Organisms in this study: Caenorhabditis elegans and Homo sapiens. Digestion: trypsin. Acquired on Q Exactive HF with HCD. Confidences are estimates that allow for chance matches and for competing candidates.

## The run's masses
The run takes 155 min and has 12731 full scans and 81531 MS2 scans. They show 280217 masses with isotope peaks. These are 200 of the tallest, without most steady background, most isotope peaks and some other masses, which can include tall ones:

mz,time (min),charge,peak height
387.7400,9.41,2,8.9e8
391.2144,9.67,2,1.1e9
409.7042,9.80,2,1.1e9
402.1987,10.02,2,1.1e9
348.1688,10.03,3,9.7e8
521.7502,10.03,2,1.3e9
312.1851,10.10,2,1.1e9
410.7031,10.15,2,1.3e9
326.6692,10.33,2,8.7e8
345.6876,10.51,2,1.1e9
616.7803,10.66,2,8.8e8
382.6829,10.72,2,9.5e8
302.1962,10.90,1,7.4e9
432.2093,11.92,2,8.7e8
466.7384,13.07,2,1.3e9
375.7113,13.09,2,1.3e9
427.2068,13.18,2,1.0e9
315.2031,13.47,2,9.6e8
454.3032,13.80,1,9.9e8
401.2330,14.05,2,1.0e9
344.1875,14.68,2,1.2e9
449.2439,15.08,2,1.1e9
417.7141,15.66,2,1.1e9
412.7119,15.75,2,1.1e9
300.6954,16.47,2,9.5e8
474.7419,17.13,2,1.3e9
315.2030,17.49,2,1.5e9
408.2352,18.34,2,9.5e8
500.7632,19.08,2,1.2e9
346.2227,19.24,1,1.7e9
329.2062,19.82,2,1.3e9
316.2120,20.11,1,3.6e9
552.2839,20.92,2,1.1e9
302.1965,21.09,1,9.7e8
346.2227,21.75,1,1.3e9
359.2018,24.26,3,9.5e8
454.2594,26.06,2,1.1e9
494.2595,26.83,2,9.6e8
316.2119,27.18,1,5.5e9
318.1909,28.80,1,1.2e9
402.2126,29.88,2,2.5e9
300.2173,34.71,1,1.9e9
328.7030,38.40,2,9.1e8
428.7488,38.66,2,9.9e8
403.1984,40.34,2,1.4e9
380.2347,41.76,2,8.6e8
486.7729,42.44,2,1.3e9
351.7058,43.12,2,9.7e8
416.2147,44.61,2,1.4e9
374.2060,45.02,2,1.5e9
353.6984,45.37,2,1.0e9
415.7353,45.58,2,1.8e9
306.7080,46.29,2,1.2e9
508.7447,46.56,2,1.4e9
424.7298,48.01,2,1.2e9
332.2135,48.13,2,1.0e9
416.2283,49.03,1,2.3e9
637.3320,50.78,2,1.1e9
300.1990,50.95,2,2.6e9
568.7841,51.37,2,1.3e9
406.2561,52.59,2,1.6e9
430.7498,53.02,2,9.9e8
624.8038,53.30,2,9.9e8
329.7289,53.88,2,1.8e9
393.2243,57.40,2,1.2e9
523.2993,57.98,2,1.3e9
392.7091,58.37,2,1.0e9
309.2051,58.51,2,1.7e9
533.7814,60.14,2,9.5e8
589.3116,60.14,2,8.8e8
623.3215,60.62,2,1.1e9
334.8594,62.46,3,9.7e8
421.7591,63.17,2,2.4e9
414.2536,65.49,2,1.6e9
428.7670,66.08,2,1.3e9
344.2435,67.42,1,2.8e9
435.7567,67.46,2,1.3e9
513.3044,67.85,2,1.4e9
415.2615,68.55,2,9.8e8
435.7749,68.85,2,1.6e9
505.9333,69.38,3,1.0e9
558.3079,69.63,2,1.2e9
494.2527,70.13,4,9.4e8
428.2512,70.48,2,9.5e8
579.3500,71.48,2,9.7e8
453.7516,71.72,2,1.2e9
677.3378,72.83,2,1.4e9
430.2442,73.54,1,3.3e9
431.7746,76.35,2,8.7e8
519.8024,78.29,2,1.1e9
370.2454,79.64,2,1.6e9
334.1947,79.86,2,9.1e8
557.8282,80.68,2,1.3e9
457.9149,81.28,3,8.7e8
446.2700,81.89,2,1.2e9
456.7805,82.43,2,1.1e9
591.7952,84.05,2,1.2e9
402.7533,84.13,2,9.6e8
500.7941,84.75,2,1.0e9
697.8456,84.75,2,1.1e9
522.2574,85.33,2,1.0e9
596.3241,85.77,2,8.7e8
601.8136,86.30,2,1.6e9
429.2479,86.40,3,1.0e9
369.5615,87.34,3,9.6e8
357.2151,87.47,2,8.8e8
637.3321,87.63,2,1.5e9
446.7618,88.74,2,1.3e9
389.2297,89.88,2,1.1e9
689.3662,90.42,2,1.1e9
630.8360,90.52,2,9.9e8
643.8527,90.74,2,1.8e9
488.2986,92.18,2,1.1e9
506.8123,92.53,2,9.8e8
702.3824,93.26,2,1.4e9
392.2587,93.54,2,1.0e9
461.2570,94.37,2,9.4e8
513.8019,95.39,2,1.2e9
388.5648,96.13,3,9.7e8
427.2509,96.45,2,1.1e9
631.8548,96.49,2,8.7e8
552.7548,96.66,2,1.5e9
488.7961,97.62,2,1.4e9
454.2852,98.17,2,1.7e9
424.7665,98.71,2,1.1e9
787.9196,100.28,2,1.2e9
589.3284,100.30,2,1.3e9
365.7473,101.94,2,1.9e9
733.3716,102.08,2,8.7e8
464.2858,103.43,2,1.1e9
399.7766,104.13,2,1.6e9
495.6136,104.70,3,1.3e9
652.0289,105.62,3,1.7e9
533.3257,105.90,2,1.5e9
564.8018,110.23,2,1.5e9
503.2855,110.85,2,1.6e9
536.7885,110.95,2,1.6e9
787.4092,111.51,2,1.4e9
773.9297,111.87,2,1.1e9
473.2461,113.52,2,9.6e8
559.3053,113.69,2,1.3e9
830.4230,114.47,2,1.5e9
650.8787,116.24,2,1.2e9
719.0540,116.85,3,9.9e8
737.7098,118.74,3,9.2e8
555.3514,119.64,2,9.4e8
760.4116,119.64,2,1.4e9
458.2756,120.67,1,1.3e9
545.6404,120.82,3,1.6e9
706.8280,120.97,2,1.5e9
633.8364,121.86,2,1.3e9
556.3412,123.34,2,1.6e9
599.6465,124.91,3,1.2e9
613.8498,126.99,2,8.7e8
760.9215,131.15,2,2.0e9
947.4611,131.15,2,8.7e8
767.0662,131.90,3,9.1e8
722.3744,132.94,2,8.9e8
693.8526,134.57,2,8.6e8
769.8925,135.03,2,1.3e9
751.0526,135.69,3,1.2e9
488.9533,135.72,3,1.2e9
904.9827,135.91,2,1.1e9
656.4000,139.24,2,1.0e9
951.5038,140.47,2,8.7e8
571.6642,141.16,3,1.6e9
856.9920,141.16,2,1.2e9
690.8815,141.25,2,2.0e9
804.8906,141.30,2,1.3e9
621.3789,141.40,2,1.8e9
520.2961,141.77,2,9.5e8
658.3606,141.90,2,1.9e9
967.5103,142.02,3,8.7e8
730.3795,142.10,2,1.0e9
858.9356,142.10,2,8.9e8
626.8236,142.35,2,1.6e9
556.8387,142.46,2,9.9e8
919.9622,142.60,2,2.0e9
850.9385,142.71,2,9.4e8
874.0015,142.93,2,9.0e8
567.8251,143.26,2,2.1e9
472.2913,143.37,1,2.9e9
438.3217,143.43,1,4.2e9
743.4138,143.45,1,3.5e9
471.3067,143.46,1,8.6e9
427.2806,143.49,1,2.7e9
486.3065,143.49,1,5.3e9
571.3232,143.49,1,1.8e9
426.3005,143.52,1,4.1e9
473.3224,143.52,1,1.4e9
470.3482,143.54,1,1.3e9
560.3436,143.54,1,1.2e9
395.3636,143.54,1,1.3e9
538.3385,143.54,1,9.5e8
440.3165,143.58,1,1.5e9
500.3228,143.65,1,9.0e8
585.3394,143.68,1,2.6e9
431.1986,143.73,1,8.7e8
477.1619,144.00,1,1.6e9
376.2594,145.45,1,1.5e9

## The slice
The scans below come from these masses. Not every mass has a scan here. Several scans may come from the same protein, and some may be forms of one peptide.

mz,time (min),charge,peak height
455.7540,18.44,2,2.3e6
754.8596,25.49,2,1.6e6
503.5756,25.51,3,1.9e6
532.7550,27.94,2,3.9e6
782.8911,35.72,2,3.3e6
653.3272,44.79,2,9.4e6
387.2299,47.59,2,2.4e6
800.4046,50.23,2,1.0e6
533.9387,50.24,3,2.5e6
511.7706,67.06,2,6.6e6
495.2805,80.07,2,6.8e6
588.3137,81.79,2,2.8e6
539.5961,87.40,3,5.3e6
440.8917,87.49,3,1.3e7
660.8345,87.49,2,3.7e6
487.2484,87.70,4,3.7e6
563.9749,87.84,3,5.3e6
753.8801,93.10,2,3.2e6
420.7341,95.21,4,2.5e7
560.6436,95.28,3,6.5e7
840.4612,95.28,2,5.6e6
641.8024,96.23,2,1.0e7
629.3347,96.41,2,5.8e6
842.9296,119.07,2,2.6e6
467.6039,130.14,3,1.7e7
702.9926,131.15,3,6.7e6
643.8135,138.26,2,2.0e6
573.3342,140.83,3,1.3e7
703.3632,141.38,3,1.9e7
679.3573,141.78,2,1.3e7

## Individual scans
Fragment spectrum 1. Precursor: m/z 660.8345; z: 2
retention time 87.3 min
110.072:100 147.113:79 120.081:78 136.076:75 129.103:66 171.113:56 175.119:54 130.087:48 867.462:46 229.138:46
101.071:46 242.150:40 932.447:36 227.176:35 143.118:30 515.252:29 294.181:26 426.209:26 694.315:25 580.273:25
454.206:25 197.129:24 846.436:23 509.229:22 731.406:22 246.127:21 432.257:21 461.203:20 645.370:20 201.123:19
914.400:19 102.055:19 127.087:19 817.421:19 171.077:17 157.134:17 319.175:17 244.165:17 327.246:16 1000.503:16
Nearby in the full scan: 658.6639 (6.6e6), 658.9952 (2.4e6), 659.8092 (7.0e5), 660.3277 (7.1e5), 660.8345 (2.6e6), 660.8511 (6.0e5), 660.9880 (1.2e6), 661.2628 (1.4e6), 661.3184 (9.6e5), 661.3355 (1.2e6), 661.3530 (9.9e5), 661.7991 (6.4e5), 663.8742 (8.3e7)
Leading candidate: STQHPSFELFK 90%
Fragment ions: 101.071 = immonium Q, 102.055 = immonium E, 110.072 = immonium H, 120.081 = immonium F, 129.103 = y1-H2O, 130.087 = y1-NH3, 147.113 = y1, 171.077 = b2-H2O, 294.181 = y2, 426.209 = a4, 454.206 = b4, 461.203 = internal-PSFE, 867.462 = y7, 914.400 = b8

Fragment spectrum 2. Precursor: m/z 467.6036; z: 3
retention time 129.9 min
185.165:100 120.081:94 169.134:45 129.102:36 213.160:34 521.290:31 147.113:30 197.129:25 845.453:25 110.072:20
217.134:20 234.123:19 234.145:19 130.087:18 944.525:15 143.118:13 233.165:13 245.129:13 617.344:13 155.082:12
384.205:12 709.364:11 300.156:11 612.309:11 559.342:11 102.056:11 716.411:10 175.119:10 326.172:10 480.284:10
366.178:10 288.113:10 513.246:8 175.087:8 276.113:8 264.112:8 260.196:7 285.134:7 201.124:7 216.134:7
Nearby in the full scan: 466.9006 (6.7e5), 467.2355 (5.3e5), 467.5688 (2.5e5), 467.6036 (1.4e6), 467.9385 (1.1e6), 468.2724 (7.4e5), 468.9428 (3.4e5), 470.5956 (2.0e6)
Leading candidate: VIFPVEVHFVSK 99%
Fragment ions: 102.056 = immonium E, 110.072 = immonium H, 120.081 = immonium F, 129.102 = y1-H2O, 130.087 = y1-NH3, 147.113 = y1, 169.134 = internal-PV-CO, 185.165 = a2, 197.129 = internal-PV, 213.160 = b2, 216.134 = y2-H2O, 217.134 = internal-FP-CO, 234.145 = y2, 245.129 = internal-FP, 285.134 = internal-HF, 326.172 = internal-PVE, 366.178 = internal-EVH, 384.205 = internal-VHF, 480.284 = y4, 513.246 = internal-EVHF, 521.290 = y9++, 617.344 = y5, 709.364 = internal-PVEVHF, 716.411 = y6, 845.453 = y7, 944.525 = y8

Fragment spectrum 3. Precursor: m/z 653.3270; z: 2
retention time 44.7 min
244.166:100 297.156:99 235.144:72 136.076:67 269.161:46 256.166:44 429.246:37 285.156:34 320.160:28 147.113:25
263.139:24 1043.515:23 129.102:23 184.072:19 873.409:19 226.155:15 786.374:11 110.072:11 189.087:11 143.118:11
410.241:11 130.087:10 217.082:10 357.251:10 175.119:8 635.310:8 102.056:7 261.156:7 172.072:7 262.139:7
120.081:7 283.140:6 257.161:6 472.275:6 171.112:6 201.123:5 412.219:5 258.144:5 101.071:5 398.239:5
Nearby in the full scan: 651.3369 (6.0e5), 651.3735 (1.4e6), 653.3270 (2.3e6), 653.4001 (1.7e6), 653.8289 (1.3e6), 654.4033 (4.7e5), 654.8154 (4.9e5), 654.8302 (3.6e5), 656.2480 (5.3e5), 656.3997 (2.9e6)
Leading candidate: YVGLSGGNEPANK 99%
Fragment ions: 102.056 = immonium E, 129.102 = y1-H2O, 130.087 = y1-NH3, 136.076 = immonium Y, 147.113 = y1, 235.144 = a2, 258.144 = internal-GLS, 261.156 = y2, 263.139 = b2, 283.140 = internal-PAN, 320.160 = b3, 412.219 = y4-NH3, 429.246 = y4, 786.374 = y8, 873.409 = y9, 1043.515 = y11

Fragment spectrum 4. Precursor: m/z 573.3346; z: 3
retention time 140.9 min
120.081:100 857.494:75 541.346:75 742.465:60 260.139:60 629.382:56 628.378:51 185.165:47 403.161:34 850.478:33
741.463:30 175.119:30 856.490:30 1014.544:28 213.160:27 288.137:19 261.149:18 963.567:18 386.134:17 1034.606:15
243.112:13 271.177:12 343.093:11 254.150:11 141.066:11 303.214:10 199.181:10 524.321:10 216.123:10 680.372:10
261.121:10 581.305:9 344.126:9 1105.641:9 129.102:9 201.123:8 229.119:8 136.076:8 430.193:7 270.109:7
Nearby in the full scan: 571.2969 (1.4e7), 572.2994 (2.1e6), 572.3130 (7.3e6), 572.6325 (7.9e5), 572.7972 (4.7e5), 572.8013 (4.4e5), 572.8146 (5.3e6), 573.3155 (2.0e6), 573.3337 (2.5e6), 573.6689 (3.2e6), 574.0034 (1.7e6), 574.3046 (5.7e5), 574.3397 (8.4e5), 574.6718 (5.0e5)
Leading candidate: VLIDTAAALGLVYDRK 99%
Fragment ions: 129.102 = y1-H2O, 136.076 = immonium Y, 185.165 = a2, 213.160 = b2, 303.214 = y2, 581.305 = y4, 680.372 = y5, 850.478 = y7, 963.567 = y8, 1034.606 = y9, 1105.641 = y10

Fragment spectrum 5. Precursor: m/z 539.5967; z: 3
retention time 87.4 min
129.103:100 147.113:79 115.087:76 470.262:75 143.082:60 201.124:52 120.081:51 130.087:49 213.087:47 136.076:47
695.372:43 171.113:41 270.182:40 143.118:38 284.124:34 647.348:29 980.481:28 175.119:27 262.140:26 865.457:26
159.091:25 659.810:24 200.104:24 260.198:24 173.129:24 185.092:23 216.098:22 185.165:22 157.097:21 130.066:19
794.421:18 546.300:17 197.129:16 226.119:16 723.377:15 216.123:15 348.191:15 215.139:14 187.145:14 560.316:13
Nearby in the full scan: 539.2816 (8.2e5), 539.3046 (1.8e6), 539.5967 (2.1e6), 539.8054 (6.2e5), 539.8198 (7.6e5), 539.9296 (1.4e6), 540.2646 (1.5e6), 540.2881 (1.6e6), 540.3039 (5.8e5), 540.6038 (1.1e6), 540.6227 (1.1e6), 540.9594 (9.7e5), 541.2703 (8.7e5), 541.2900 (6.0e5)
Leading candidate: AAGVSQEEHDFWIK 90%
Fragment ions: 115.087 = a2, 120.081 = immonium F, 129.103 = y1-H2O, 130.087 = y1-NH3, 143.082 = b2, 147.113 = y1, 159.091 = immonium W, 200.104 = b3, 260.198 = y2, 659.810 = y10++

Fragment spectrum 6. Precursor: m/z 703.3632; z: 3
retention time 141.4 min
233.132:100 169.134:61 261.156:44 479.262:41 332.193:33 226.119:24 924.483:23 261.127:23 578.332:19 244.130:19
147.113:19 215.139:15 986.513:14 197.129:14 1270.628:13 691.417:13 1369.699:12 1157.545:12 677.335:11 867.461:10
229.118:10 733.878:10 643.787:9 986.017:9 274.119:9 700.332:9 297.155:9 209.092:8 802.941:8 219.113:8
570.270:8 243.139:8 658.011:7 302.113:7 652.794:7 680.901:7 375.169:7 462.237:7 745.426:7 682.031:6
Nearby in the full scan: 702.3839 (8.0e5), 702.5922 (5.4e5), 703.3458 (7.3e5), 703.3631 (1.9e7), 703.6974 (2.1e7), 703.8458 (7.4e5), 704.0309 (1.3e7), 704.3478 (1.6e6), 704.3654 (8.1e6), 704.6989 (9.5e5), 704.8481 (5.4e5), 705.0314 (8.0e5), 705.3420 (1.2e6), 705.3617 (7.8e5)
Leading candidate: M[Oxidation]LNEDELRDATLLVFANK 99%
Fragment ions: 147.113 = y1, 197.129 = b2-CH4SO, 215.139 = internal-TL, 219.113 = internal-FA, 233.132 = a2, 244.130 = y2-NH3, 261.127 = b2, 261.156 = y2, 332.193 = y3, 375.169 = b3, 462.237 = y4-NH3, 479.262 = y4, 578.332 = y5, 643.787 = b11-H2O++, 652.794 = b11++, 680.901 = y12++, 682.031 = precursor-CH4SO+++, 691.417 = y6, 700.332 = b12-H2O++, 745.426 = y13++, 802.941 = y14++, 867.461 = y15++, 924.483 = y16++

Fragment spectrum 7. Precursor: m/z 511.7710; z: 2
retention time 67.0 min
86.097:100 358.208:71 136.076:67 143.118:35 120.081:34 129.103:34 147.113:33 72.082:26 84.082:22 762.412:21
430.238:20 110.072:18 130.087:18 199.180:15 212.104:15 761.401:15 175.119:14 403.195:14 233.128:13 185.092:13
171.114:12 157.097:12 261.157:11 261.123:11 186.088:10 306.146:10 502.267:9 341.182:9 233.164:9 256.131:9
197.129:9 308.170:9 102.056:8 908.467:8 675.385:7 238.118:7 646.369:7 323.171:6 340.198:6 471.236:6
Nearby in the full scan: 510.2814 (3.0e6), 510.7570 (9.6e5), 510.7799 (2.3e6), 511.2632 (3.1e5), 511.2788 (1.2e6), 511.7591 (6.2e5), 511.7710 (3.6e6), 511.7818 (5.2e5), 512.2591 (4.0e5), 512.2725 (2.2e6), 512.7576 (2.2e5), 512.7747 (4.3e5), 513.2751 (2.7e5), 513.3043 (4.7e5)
Leading candidate: YPSAFVPNK 99%
Fragment ions: 72.082 = immonium V, 84.082 = immonium K-NH3, 120.081 = immonium F, 129.103 = y1-H2O, 130.087 = y1-NH3, 136.076 = immonium Y, 147.113 = y1, 157.097 = internal-PS-CO, 185.092 = internal-PS, 197.129 = internal-VP, 212.104 = internal-PN, 233.128 = a2, 238.118 = internal-PSA-H2O, 256.131 = internal-PSA, 261.123 = b2, 261.157 = y2, 306.146 = internal-SAF, 340.198 = y3-H2O, 341.182 = y3-NH3, 358.208 = y3, 403.195 = internal-PSAF, 430.238 = y8++, 502.267 = internal-PSAFV, 675.385 = y6, 762.412 = y7

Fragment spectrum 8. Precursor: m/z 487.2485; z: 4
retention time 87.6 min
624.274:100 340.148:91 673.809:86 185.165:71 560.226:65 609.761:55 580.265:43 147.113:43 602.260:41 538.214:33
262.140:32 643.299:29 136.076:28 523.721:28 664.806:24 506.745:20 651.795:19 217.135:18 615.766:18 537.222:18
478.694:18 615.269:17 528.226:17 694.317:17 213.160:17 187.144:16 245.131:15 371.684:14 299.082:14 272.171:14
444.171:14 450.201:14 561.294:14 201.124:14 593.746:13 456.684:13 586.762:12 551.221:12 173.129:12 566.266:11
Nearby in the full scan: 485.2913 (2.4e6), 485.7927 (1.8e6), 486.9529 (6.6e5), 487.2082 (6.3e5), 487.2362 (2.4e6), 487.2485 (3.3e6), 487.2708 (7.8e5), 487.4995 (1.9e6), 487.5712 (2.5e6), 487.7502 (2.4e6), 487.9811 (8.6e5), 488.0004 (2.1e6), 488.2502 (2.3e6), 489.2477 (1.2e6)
Leading candidate: ISERPYHEM[Oxidation]LLDAIDK 90%
Fragment ions: 136.076 = immonium Y, 147.113 = y1, 173.129 = a2, 201.124 = b2, 262.140 = y2, 506.745 = b8++, 561.294 = y5, 580.265 = b9++

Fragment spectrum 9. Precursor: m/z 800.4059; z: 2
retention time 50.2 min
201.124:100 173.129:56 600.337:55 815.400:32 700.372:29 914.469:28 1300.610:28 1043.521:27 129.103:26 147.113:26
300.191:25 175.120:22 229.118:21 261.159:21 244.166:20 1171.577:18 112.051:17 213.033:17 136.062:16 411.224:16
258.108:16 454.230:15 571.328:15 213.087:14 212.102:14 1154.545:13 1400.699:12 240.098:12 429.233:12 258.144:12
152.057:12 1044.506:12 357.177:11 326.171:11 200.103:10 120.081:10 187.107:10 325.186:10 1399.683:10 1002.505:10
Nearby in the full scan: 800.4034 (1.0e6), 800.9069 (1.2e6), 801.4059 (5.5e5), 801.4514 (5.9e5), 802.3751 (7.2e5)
Leading candidate: SLVEQEVDENGRPK 99%
Fragment ions: 129.103 = y1-H2O, 147.113 = y1, 173.129 = a2, 201.124 = b2, 229.118 = internal-VE, 240.098 = internal-EQ-H2O, 244.166 = y2, 258.108 = internal-EQ, 300.191 = b3, 357.177 = internal-VEQ, 411.224 = b4-H2O, 429.233 = b4, 571.328 = y5, 700.372 = y6, 815.400 = y7, 914.469 = y8, 1043.521 = y9, 1154.545 = y10-NH3, 1171.577 = y10, 1300.610 = y11, 1399.683 = y12

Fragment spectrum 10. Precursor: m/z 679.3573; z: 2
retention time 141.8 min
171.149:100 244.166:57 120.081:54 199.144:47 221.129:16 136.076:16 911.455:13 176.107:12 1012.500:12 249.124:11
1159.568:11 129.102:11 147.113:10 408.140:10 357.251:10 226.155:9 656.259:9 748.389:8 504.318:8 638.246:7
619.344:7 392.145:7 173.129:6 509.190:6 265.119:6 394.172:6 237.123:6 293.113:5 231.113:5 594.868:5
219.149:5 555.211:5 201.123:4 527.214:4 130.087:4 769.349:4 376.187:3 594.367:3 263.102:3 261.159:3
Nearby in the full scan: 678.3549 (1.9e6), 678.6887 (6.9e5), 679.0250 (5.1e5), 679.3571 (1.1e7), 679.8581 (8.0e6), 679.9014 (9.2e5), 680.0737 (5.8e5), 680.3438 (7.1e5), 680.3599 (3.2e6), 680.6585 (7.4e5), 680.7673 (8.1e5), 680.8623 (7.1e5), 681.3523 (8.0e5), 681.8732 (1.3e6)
Leading candidate: VVFTYEDFLPK 99%
Fragment ions: 120.081 = immonium F, 129.102 = y1-H2O, 130.087 = y1-NH3, 136.076 = immonium Y, 147.113 = y1, 171.149 = a2, 199.144 = b2, 221.129 = internal-FT-CO, 226.155 = y2-H2O, 231.113 = internal-FT-H2O, 237.123 = internal-TY-CO, 244.166 = y2, 249.124 = internal-FT, 261.159 = internal-FL, 263.102 = internal-DF, 265.119 = internal-TY, 293.113 = internal-YE, 357.251 = y3, 376.187 = internal-DFL, 392.145 = internal-EDF, 408.140 = internal-YED, 504.318 = y4, 509.190 = internal-TYED, 555.211 = internal-YEDF, 619.344 = y5, 748.389 = y6, 911.455 = y7, 1012.500 = y8, 1159.568 = y9

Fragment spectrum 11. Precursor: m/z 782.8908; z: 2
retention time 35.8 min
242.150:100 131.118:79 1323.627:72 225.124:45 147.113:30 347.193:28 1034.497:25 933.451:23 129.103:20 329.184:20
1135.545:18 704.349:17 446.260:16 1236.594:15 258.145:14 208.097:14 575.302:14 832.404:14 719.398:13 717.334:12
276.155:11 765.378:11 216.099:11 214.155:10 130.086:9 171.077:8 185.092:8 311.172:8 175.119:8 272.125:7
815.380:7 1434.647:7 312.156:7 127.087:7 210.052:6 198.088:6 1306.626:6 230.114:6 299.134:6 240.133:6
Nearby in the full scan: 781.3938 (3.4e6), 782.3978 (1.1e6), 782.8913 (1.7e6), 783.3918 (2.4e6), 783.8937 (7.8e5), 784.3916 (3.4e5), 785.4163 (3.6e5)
Leading candidate: IQSTTTTQEEVAEK 99%
Fragment ions: 129.103 = y1-H2O, 130.086 = y1-NH3, 147.113 = y1, 198.088 = internal-QS-H2O, 214.155 = a2, 216.099 = internal-QS, 225.124 = b2-NH3, 230.114 = internal-TQ, 242.150 = b2, 258.145 = y2-H2O, 276.155 = y2, 311.172 = b3-H2O, 312.156 = b3-NH3, 329.184 = b3, 347.193 = y3, 446.260 = y4, 575.302 = y5, 704.349 = y6, 717.334 = y13-H2O++, 815.380 = y7-NH3, 832.404 = y7, 933.451 = y8, 1034.497 = y9, 1135.545 = y10, 1236.594 = y11, 1323.627 = y12, 1434.647 = y13-NH3

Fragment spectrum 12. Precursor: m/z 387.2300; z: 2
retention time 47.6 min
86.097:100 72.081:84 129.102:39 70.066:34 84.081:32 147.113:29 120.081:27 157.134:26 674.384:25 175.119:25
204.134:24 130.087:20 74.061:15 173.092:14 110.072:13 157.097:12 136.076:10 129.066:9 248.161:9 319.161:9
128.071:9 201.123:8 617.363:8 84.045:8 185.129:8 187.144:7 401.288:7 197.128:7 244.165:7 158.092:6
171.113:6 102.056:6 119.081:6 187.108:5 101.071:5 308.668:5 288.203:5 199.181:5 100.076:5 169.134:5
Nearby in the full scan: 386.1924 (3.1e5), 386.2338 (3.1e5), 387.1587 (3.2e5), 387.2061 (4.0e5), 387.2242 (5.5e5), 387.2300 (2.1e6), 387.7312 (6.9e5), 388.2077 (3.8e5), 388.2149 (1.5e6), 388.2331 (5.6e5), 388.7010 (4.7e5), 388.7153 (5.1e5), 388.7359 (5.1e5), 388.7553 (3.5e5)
Leading candidate: VGSELLR 95%
Fragment ions: 72.081 = immonium V, 84.045 = immonium E-H2O, 86.097 = immonium L/I, 102.056 = immonium E, 129.102 = a2, 157.097 = b2, 158.092 = y1-NH3, 175.119 = y1, 288.203 = y2, 401.288 = y3, 617.363 = y5, 674.384 = y6

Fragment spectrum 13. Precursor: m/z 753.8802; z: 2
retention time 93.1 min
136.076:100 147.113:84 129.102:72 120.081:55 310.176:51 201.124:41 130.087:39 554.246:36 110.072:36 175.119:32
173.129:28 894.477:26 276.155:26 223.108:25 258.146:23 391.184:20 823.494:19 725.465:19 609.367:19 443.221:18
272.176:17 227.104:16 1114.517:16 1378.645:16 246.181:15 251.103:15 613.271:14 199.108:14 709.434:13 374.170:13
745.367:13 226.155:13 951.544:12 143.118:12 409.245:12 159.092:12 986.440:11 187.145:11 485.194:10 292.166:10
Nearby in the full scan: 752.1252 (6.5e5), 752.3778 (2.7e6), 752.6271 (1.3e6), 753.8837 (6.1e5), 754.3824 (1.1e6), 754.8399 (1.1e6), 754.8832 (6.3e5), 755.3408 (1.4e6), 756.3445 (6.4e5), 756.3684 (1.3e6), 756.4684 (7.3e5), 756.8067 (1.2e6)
Leading candidate: KPEEEPFEQFVK 95%
Fragment ions: 120.081 = immonium F, 129.102 = y1-H2O, 130.087 = y1-NH3, 147.113 = y1, 226.155 = b2, 246.181 = y2, 374.170 = internal-EPF, 613.271 = b5, 745.367 = precursor-NH3++, 894.477 = y7, 986.440 = b8, 1114.517 = b9, 1378.645 = y11

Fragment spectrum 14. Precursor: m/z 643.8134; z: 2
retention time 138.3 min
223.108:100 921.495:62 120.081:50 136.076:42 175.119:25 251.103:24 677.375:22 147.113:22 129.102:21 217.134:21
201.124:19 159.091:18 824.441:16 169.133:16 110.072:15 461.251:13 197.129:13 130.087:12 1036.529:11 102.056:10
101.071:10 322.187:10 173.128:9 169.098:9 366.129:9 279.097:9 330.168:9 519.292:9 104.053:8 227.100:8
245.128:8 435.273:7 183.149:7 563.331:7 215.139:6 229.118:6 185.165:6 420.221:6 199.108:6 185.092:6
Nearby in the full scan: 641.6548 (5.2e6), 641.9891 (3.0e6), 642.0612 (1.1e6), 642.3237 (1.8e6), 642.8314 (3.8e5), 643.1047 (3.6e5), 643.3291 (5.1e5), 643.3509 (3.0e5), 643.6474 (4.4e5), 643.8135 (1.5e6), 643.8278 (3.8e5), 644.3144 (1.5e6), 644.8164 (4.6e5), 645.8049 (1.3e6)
Leading candidate: SYDPFNQIFR 99%
Fragment ions: 101.071 = immonium Q, 120.081 = immonium F, 136.076 = immonium Y, 175.119 = y1, 217.134 = internal-PF-CO, 223.108 = a2, 245.128 = internal-PF, 251.103 = b2, 279.097 = internal-YD, 322.187 = y2, 366.129 = b3, 435.273 = y3, 461.251 = y7++, 563.331 = y4, 677.375 = y5, 824.441 = y6, 921.495 = y7, 1036.529 = y8

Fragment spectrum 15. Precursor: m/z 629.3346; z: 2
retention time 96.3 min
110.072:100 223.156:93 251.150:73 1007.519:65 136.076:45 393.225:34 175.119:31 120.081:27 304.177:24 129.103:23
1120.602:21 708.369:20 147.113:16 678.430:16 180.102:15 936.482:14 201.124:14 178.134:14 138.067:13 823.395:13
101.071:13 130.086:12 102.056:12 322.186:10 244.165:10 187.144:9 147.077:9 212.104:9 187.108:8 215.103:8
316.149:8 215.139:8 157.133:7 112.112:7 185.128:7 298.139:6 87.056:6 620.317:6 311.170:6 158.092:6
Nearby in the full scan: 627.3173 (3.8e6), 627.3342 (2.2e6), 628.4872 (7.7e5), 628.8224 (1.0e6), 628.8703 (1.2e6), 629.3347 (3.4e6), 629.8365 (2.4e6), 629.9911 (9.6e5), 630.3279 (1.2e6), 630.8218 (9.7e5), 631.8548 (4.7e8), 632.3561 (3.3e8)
Leading candidate: HLALDTVDFAR 99%
Fragment ions: 110.072 = immonium H, 120.081 = immonium F, 157.133 = internal-LA-CO, 158.092 = y1-NH3, 175.119 = y1, 185.128 = internal-LA, 187.108 = internal-VD-CO, 201.124 = internal-TV, 215.103 = internal-VD, 223.156 = a2, 251.150 = b2, 298.139 = internal-DTV-H2O, 304.177 = b3-H2O, 316.149 = internal-DTV, 322.186 = b3, 393.225 = y3, 708.369 = y6, 823.395 = y7, 936.482 = y8, 1007.519 = y9, 1120.602 = y10

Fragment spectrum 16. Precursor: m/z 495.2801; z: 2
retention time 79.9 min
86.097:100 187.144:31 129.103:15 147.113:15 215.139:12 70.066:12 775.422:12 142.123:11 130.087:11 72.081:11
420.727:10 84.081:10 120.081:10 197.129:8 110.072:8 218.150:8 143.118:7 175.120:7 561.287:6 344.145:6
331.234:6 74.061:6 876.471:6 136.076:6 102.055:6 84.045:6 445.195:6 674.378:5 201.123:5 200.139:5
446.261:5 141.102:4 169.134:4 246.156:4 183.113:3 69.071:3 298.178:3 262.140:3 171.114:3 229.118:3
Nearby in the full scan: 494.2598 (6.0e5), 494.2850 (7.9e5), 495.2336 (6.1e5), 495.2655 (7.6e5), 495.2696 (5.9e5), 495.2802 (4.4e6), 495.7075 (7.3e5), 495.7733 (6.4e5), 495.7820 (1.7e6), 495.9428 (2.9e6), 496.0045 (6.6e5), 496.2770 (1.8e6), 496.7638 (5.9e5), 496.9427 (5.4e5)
Leading candidate: ITTLDDLAK 99%
Fragment ions: 74.061 = immonium T, 84.081 = immonium K-NH3, 86.097 = immonium L/I, 129.103 = y1-H2O, 130.087 = y1-NH3, 147.113 = y1, 187.144 = a2, 197.129 = b2-H2O, 200.139 = y2-H2O, 201.123 = y2-NH3, 215.139 = b2, 218.150 = y2, 229.118 = internal-LD, 298.178 = b3-H2O, 331.234 = y3, 344.145 = internal-LDD, 445.195 = internal-TLDD, 446.261 = y4, 561.287 = y5, 674.378 = y6, 775.422 = y7, 876.471 = y8

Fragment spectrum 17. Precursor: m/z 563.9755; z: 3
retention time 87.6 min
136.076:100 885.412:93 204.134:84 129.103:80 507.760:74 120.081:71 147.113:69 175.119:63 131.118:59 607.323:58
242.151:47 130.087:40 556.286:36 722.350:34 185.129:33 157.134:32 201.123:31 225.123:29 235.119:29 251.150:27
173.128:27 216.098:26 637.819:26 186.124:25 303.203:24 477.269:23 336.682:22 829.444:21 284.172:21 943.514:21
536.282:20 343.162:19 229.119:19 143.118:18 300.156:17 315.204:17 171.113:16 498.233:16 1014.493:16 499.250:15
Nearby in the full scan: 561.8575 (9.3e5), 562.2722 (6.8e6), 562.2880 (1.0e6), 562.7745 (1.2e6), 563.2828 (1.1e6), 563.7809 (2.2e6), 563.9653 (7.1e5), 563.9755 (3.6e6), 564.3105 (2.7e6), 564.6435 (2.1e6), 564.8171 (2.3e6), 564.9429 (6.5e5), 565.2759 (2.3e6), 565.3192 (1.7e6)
Leading candidate: YPHLVHGQLNDLVGK 90%
Fragment ions: 129.103 = y1-H2O, 130.087 = y1-NH3, 136.076 = immonium Y, 147.113 = y1, 186.124 = y2-H2O, 204.134 = y2, 303.203 = y3, 343.162 = internal-LND, 477.269 = y13+++, 637.819 = b11++, 943.514 = y9

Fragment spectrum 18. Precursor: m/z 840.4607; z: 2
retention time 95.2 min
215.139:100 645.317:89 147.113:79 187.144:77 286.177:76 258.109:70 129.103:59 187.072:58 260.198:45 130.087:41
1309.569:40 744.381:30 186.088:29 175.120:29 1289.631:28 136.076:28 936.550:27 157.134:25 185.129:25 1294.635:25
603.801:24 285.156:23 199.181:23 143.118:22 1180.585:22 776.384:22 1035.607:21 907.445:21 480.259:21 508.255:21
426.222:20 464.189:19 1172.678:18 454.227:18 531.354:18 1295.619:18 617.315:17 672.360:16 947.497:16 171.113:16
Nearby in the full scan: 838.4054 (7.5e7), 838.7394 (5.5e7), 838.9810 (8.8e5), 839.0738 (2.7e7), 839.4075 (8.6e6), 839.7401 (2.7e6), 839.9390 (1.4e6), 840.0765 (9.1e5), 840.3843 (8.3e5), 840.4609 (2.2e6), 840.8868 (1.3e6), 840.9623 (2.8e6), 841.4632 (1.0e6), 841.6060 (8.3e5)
Leading candidate: ALADHHVYLEGTLLK 99%
Fragment ions: 129.103 = y1-H2O, 130.087 = y1-NH3, 136.076 = immonium Y, 147.113 = y1, 157.134 = a2, 185.129 = b2, 187.072 = internal-AD, 187.144 = internal-TL-CO, 215.139 = internal-TL, 260.198 = y2, 454.227 = b8++, 480.259 = a5, 508.255 = b5, 531.354 = y5, 603.801 = b11++, 617.315 = a6, 645.317 = b6, 744.381 = b7, 907.445 = b8, 936.550 = y8, 1035.607 = y9, 1172.678 = y10, 1289.631 = b12-H2O

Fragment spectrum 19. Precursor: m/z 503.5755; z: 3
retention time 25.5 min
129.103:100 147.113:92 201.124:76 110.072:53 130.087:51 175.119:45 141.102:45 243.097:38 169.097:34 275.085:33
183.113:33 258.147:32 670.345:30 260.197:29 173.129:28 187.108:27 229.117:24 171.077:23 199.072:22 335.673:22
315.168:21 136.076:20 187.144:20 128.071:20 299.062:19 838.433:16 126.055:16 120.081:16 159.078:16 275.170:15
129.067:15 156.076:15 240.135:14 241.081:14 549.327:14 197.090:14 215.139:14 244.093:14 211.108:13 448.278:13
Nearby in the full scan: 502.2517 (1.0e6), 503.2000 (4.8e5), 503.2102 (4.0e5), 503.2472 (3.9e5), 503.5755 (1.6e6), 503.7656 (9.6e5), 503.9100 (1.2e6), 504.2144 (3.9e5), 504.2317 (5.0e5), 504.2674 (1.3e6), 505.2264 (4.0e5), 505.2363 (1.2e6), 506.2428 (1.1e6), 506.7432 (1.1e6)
Leading candidate: ESEEREEATTSLK 90%
Fragment ions: 129.103 = y1-H2O, 130.087 = y1-NH3, 147.113 = y1, 199.072 = b2-H2O, 260.197 = y2, 275.170 = y5++, 448.278 = y4, 549.327 = y5

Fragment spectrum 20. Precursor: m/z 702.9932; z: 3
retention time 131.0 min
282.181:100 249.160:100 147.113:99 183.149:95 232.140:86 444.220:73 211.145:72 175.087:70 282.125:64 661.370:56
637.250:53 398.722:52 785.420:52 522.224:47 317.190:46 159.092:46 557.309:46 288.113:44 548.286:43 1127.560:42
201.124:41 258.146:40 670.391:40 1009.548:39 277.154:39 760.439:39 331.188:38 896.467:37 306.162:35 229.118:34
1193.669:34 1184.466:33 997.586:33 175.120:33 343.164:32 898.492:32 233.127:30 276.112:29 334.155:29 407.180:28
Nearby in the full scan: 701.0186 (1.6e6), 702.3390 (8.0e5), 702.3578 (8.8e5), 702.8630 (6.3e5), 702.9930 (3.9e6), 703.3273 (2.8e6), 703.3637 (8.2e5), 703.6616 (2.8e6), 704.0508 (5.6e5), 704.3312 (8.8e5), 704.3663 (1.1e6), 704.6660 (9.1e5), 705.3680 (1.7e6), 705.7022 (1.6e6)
Leading candidate: no peptide assigned

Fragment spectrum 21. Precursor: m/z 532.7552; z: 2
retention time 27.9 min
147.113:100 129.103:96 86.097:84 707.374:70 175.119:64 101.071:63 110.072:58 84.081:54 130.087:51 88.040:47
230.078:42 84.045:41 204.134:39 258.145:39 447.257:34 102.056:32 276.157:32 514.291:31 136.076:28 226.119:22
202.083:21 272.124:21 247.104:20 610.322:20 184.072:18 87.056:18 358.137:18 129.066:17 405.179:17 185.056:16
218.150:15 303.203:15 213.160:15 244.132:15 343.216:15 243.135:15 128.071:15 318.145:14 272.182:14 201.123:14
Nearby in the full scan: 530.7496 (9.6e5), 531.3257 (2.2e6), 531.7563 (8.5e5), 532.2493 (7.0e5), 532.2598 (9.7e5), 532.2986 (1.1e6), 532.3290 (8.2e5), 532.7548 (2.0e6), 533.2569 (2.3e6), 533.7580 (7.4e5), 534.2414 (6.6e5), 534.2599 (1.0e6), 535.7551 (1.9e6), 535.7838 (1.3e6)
Leading candidate: NDQPYGSVGK 99%
Fragment ions: 84.045 = immonium Q-NH3, 84.081 = immonium K-NH3, 87.056 = a1, 88.040 = immonium D, 101.071 = immonium Q, 129.103 = y1-H2O, 130.087 = y1-NH3, 136.076 = immonium Y, 147.113 = y1, 202.083 = a2, 204.134 = y2, 226.119 = internal-GSV-H2O, 230.078 = b2, 244.132 = internal-GSV, 303.203 = y3, 318.145 = internal-PYG, 358.137 = b3, 405.179 = internal-PYGS, 447.257 = y5, 610.322 = y6, 707.374 = y7

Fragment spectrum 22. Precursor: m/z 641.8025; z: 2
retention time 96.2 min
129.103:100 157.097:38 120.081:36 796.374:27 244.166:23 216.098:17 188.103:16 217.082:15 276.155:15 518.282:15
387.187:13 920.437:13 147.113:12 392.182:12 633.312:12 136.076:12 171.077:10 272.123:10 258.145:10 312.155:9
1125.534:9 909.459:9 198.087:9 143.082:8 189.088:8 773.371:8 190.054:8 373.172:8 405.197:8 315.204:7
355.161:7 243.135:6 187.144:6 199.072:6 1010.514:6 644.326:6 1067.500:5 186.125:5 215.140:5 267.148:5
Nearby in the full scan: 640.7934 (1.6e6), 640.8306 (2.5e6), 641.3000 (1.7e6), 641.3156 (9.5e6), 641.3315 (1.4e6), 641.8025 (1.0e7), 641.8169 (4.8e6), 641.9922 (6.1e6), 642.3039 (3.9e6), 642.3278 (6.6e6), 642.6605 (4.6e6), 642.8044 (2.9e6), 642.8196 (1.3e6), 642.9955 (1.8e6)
Leading candidate: NTFFEVDDAPK 99%
Fragment ions: 120.081 = immonium F, 129.103 = y1-H2O, 147.113 = y1, 188.103 = a2, 198.087 = b2-H2O, 199.072 = b2-NH3, 216.098 = b2, 244.166 = y2, 315.204 = y3, 387.187 = y7++, 644.326 = y6, 773.371 = y7, 920.437 = y8, 1067.500 = y9
Likely co-fragmented peptide: GVDTLYDLEEK, charge 2, m/z 641.32; its peaks: 157.097 = b2, 272.123 = b3, 276.155 = y2, 373.172 = b4, 405.197 = y3, 518.282 = y4, 633.312 = y5, 796.374 = y6, 909.459 = y7, 1125.534 = y9

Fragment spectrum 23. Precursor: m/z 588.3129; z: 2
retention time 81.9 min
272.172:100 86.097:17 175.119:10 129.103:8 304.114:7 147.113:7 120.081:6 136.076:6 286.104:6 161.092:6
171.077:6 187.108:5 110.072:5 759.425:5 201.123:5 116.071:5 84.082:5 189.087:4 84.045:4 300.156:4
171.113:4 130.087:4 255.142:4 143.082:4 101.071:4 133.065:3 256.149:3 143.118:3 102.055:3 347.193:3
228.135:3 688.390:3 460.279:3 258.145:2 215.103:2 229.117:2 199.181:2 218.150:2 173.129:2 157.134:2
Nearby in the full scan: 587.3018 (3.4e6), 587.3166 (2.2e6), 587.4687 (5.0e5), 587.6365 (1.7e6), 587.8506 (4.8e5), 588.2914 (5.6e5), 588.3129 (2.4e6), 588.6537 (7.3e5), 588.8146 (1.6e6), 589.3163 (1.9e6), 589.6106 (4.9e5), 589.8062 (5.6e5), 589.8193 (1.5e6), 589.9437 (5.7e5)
Leading candidate: STDIAVEIAEK 99%
Fragment ions: 84.045 = immonium E-H2O, 84.082 = immonium K-NH3, 86.097 = immonium L/I, 102.055 = immonium E, 129.103 = y1-H2O, 130.087 = y1-NH3, 147.113 = y1, 161.092 = a2, 171.077 = b2-H2O, 189.087 = b2, 258.145 = y2-H2O, 286.104 = b3-H2O, 300.156 = internal-DIA, 304.114 = b3, 347.193 = y3, 460.279 = y4, 688.390 = y6, 759.425 = y7

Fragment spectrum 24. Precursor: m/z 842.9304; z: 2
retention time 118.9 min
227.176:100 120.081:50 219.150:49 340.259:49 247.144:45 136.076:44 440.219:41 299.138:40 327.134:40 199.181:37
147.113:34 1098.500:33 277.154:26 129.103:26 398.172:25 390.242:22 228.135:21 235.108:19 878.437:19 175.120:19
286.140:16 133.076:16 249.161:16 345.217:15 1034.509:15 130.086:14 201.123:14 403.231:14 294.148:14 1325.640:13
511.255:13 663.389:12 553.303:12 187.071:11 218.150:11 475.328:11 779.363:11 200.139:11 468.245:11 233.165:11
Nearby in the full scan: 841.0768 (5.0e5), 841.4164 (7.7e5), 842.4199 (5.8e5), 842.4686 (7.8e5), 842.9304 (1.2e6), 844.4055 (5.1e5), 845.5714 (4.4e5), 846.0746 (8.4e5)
Leading candidate: VFIGGLSATSTLEDM[Oxidation]K 90%
Fragment ions: 120.081 = immonium F, 129.103 = y1-H2O, 130.086 = y1-NH3, 147.113 = y1, 219.150 = a2, 228.135 = internal-IGG, 247.144 = b2, 294.148 = y2, 1098.500 = y10

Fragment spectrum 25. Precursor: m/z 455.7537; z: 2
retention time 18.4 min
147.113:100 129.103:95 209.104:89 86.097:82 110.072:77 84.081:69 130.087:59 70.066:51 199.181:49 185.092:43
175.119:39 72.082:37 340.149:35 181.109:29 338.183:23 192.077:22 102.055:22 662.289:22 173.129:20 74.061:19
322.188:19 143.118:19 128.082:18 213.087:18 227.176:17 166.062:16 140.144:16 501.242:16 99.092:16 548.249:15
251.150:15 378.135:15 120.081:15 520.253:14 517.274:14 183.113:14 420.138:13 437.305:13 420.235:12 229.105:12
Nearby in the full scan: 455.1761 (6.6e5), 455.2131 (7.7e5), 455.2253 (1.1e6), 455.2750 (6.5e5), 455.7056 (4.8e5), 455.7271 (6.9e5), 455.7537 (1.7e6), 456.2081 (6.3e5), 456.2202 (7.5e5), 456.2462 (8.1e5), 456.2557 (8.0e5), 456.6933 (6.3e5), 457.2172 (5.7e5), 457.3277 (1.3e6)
Leading candidate: AHIIEAEK 98%
Fragment ions: 84.081 = immonium K-NH3, 86.097 = immonium L/I, 102.055 = immonium E, 110.072 = immonium H, 129.103 = y1-H2O, 130.087 = y1-NH3, 147.113 = y1, 181.109 = a2, 209.104 = b2, 322.188 = b3, 420.235 = y7++

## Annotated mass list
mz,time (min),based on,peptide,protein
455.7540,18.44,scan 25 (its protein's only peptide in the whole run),AHIIEAEK,Leydig cell tumor 10 kDa protein homolog (I7J4C6) (rests on one peptide)
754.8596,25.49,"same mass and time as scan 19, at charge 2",ESEEREEATTSLK,eel-1
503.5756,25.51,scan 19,ESEEREEATTSLK,eel-1
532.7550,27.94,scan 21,NDQPYGSVGK,acs-14
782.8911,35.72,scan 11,IQSTTTTQEEVAEK,WD_REPEATS_REGION domain-containing protein (A9D0C6)
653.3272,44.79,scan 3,YVGLSGGNEPANK,RNA helicase (Q688Z3)
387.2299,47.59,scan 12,VGSELLR,K05C4.2
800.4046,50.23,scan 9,SLVEQEVDENGRPK,eel-1
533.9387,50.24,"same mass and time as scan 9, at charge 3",SLVEQEVDENGRPK,eel-1
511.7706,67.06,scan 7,YPSAFVPNK,Hypoxia up-regulated protein 1 (Q22758)
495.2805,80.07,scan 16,ITTLDDLAK,Hypoxia up-regulated protein 1 (Q22758)
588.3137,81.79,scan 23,STDIAVEIAEK,RNA helicase (Q688Z3)
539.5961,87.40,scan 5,AAGVSQEEHDFWIK,eel-1
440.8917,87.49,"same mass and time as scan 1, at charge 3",STQHPSFELFK,Hypoxia up-regulated protein 1 (Q22758)
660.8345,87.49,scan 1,STQHPSFELFK,Hypoxia up-regulated protein 1 (Q22758)
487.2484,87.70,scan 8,ISERPYHEM[Oxidation]LLDAIDK,acs-14
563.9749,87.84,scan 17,YPHLVHGQLNDLVGK,Hypoxia up-regulated protein 1 (Q22758)
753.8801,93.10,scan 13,KPEEEPFEQFVK,math-33
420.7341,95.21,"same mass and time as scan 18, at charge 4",ALADHHVYLEGTLLK,aldo-2
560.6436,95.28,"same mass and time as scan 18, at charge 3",ALADHHVYLEGTLLK,aldo-2
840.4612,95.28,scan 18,ALADHHVYLEGTLLK,aldo-2
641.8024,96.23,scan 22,NTFFEVDDAPK,Hypoxia up-regulated protein 1 (Q22758)
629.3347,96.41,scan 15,HLALDTVDFAR,RNA helicase (Q688Z3)
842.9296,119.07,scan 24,VFIGGLSATSTLEDM[Oxidation]K,msi-1
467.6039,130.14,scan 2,VIFPVEVHFVSK,Hypoxia up-regulated protein 1 (Q22758)
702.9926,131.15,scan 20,unlabelled,-
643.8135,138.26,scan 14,SYDPFNQIFR,eel-1
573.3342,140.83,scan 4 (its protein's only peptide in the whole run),VLIDTAAALGLVYDRK,fat-6 (rests on one peptide)
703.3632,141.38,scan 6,M[Oxidation]LNEDELRDATLLVFANK,arf-5
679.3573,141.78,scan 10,VVFTYEDFLPK,acs-14

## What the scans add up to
- Scans 1, 2, 7, 16, 17 and 22: 6 peptides of Hypoxia up-regulated protein 1 (CELE_T24H7.2, Q22758). These scans cover residues 83-108, 111-121, 430-441, 662-670 and 870-878 of its 925 residues.
- Scans 3, 15 and 23: 3 peptides of RNA helicase (CELE_Y94H6A.5, Q688Z3). These scans cover residues 545-555, 625-635 and 668-680 of its 825 residues.
- Scans 5, 9, 14 and 19: 4 peptides of HECT-type E3 ubiquitin transferase (eel-1, U4PBY0). These scans cover residues 696-705, 1141-1154, 1666-1679 and 2201-2213 of its 4185 residues.
- Scans 8, 10 and 21: 3 peptides of 4-coumarate--CoA ligase (acs-14, Q19339). These scans cover residues 12-27, 121-131 and 358-367 of its 544 residues.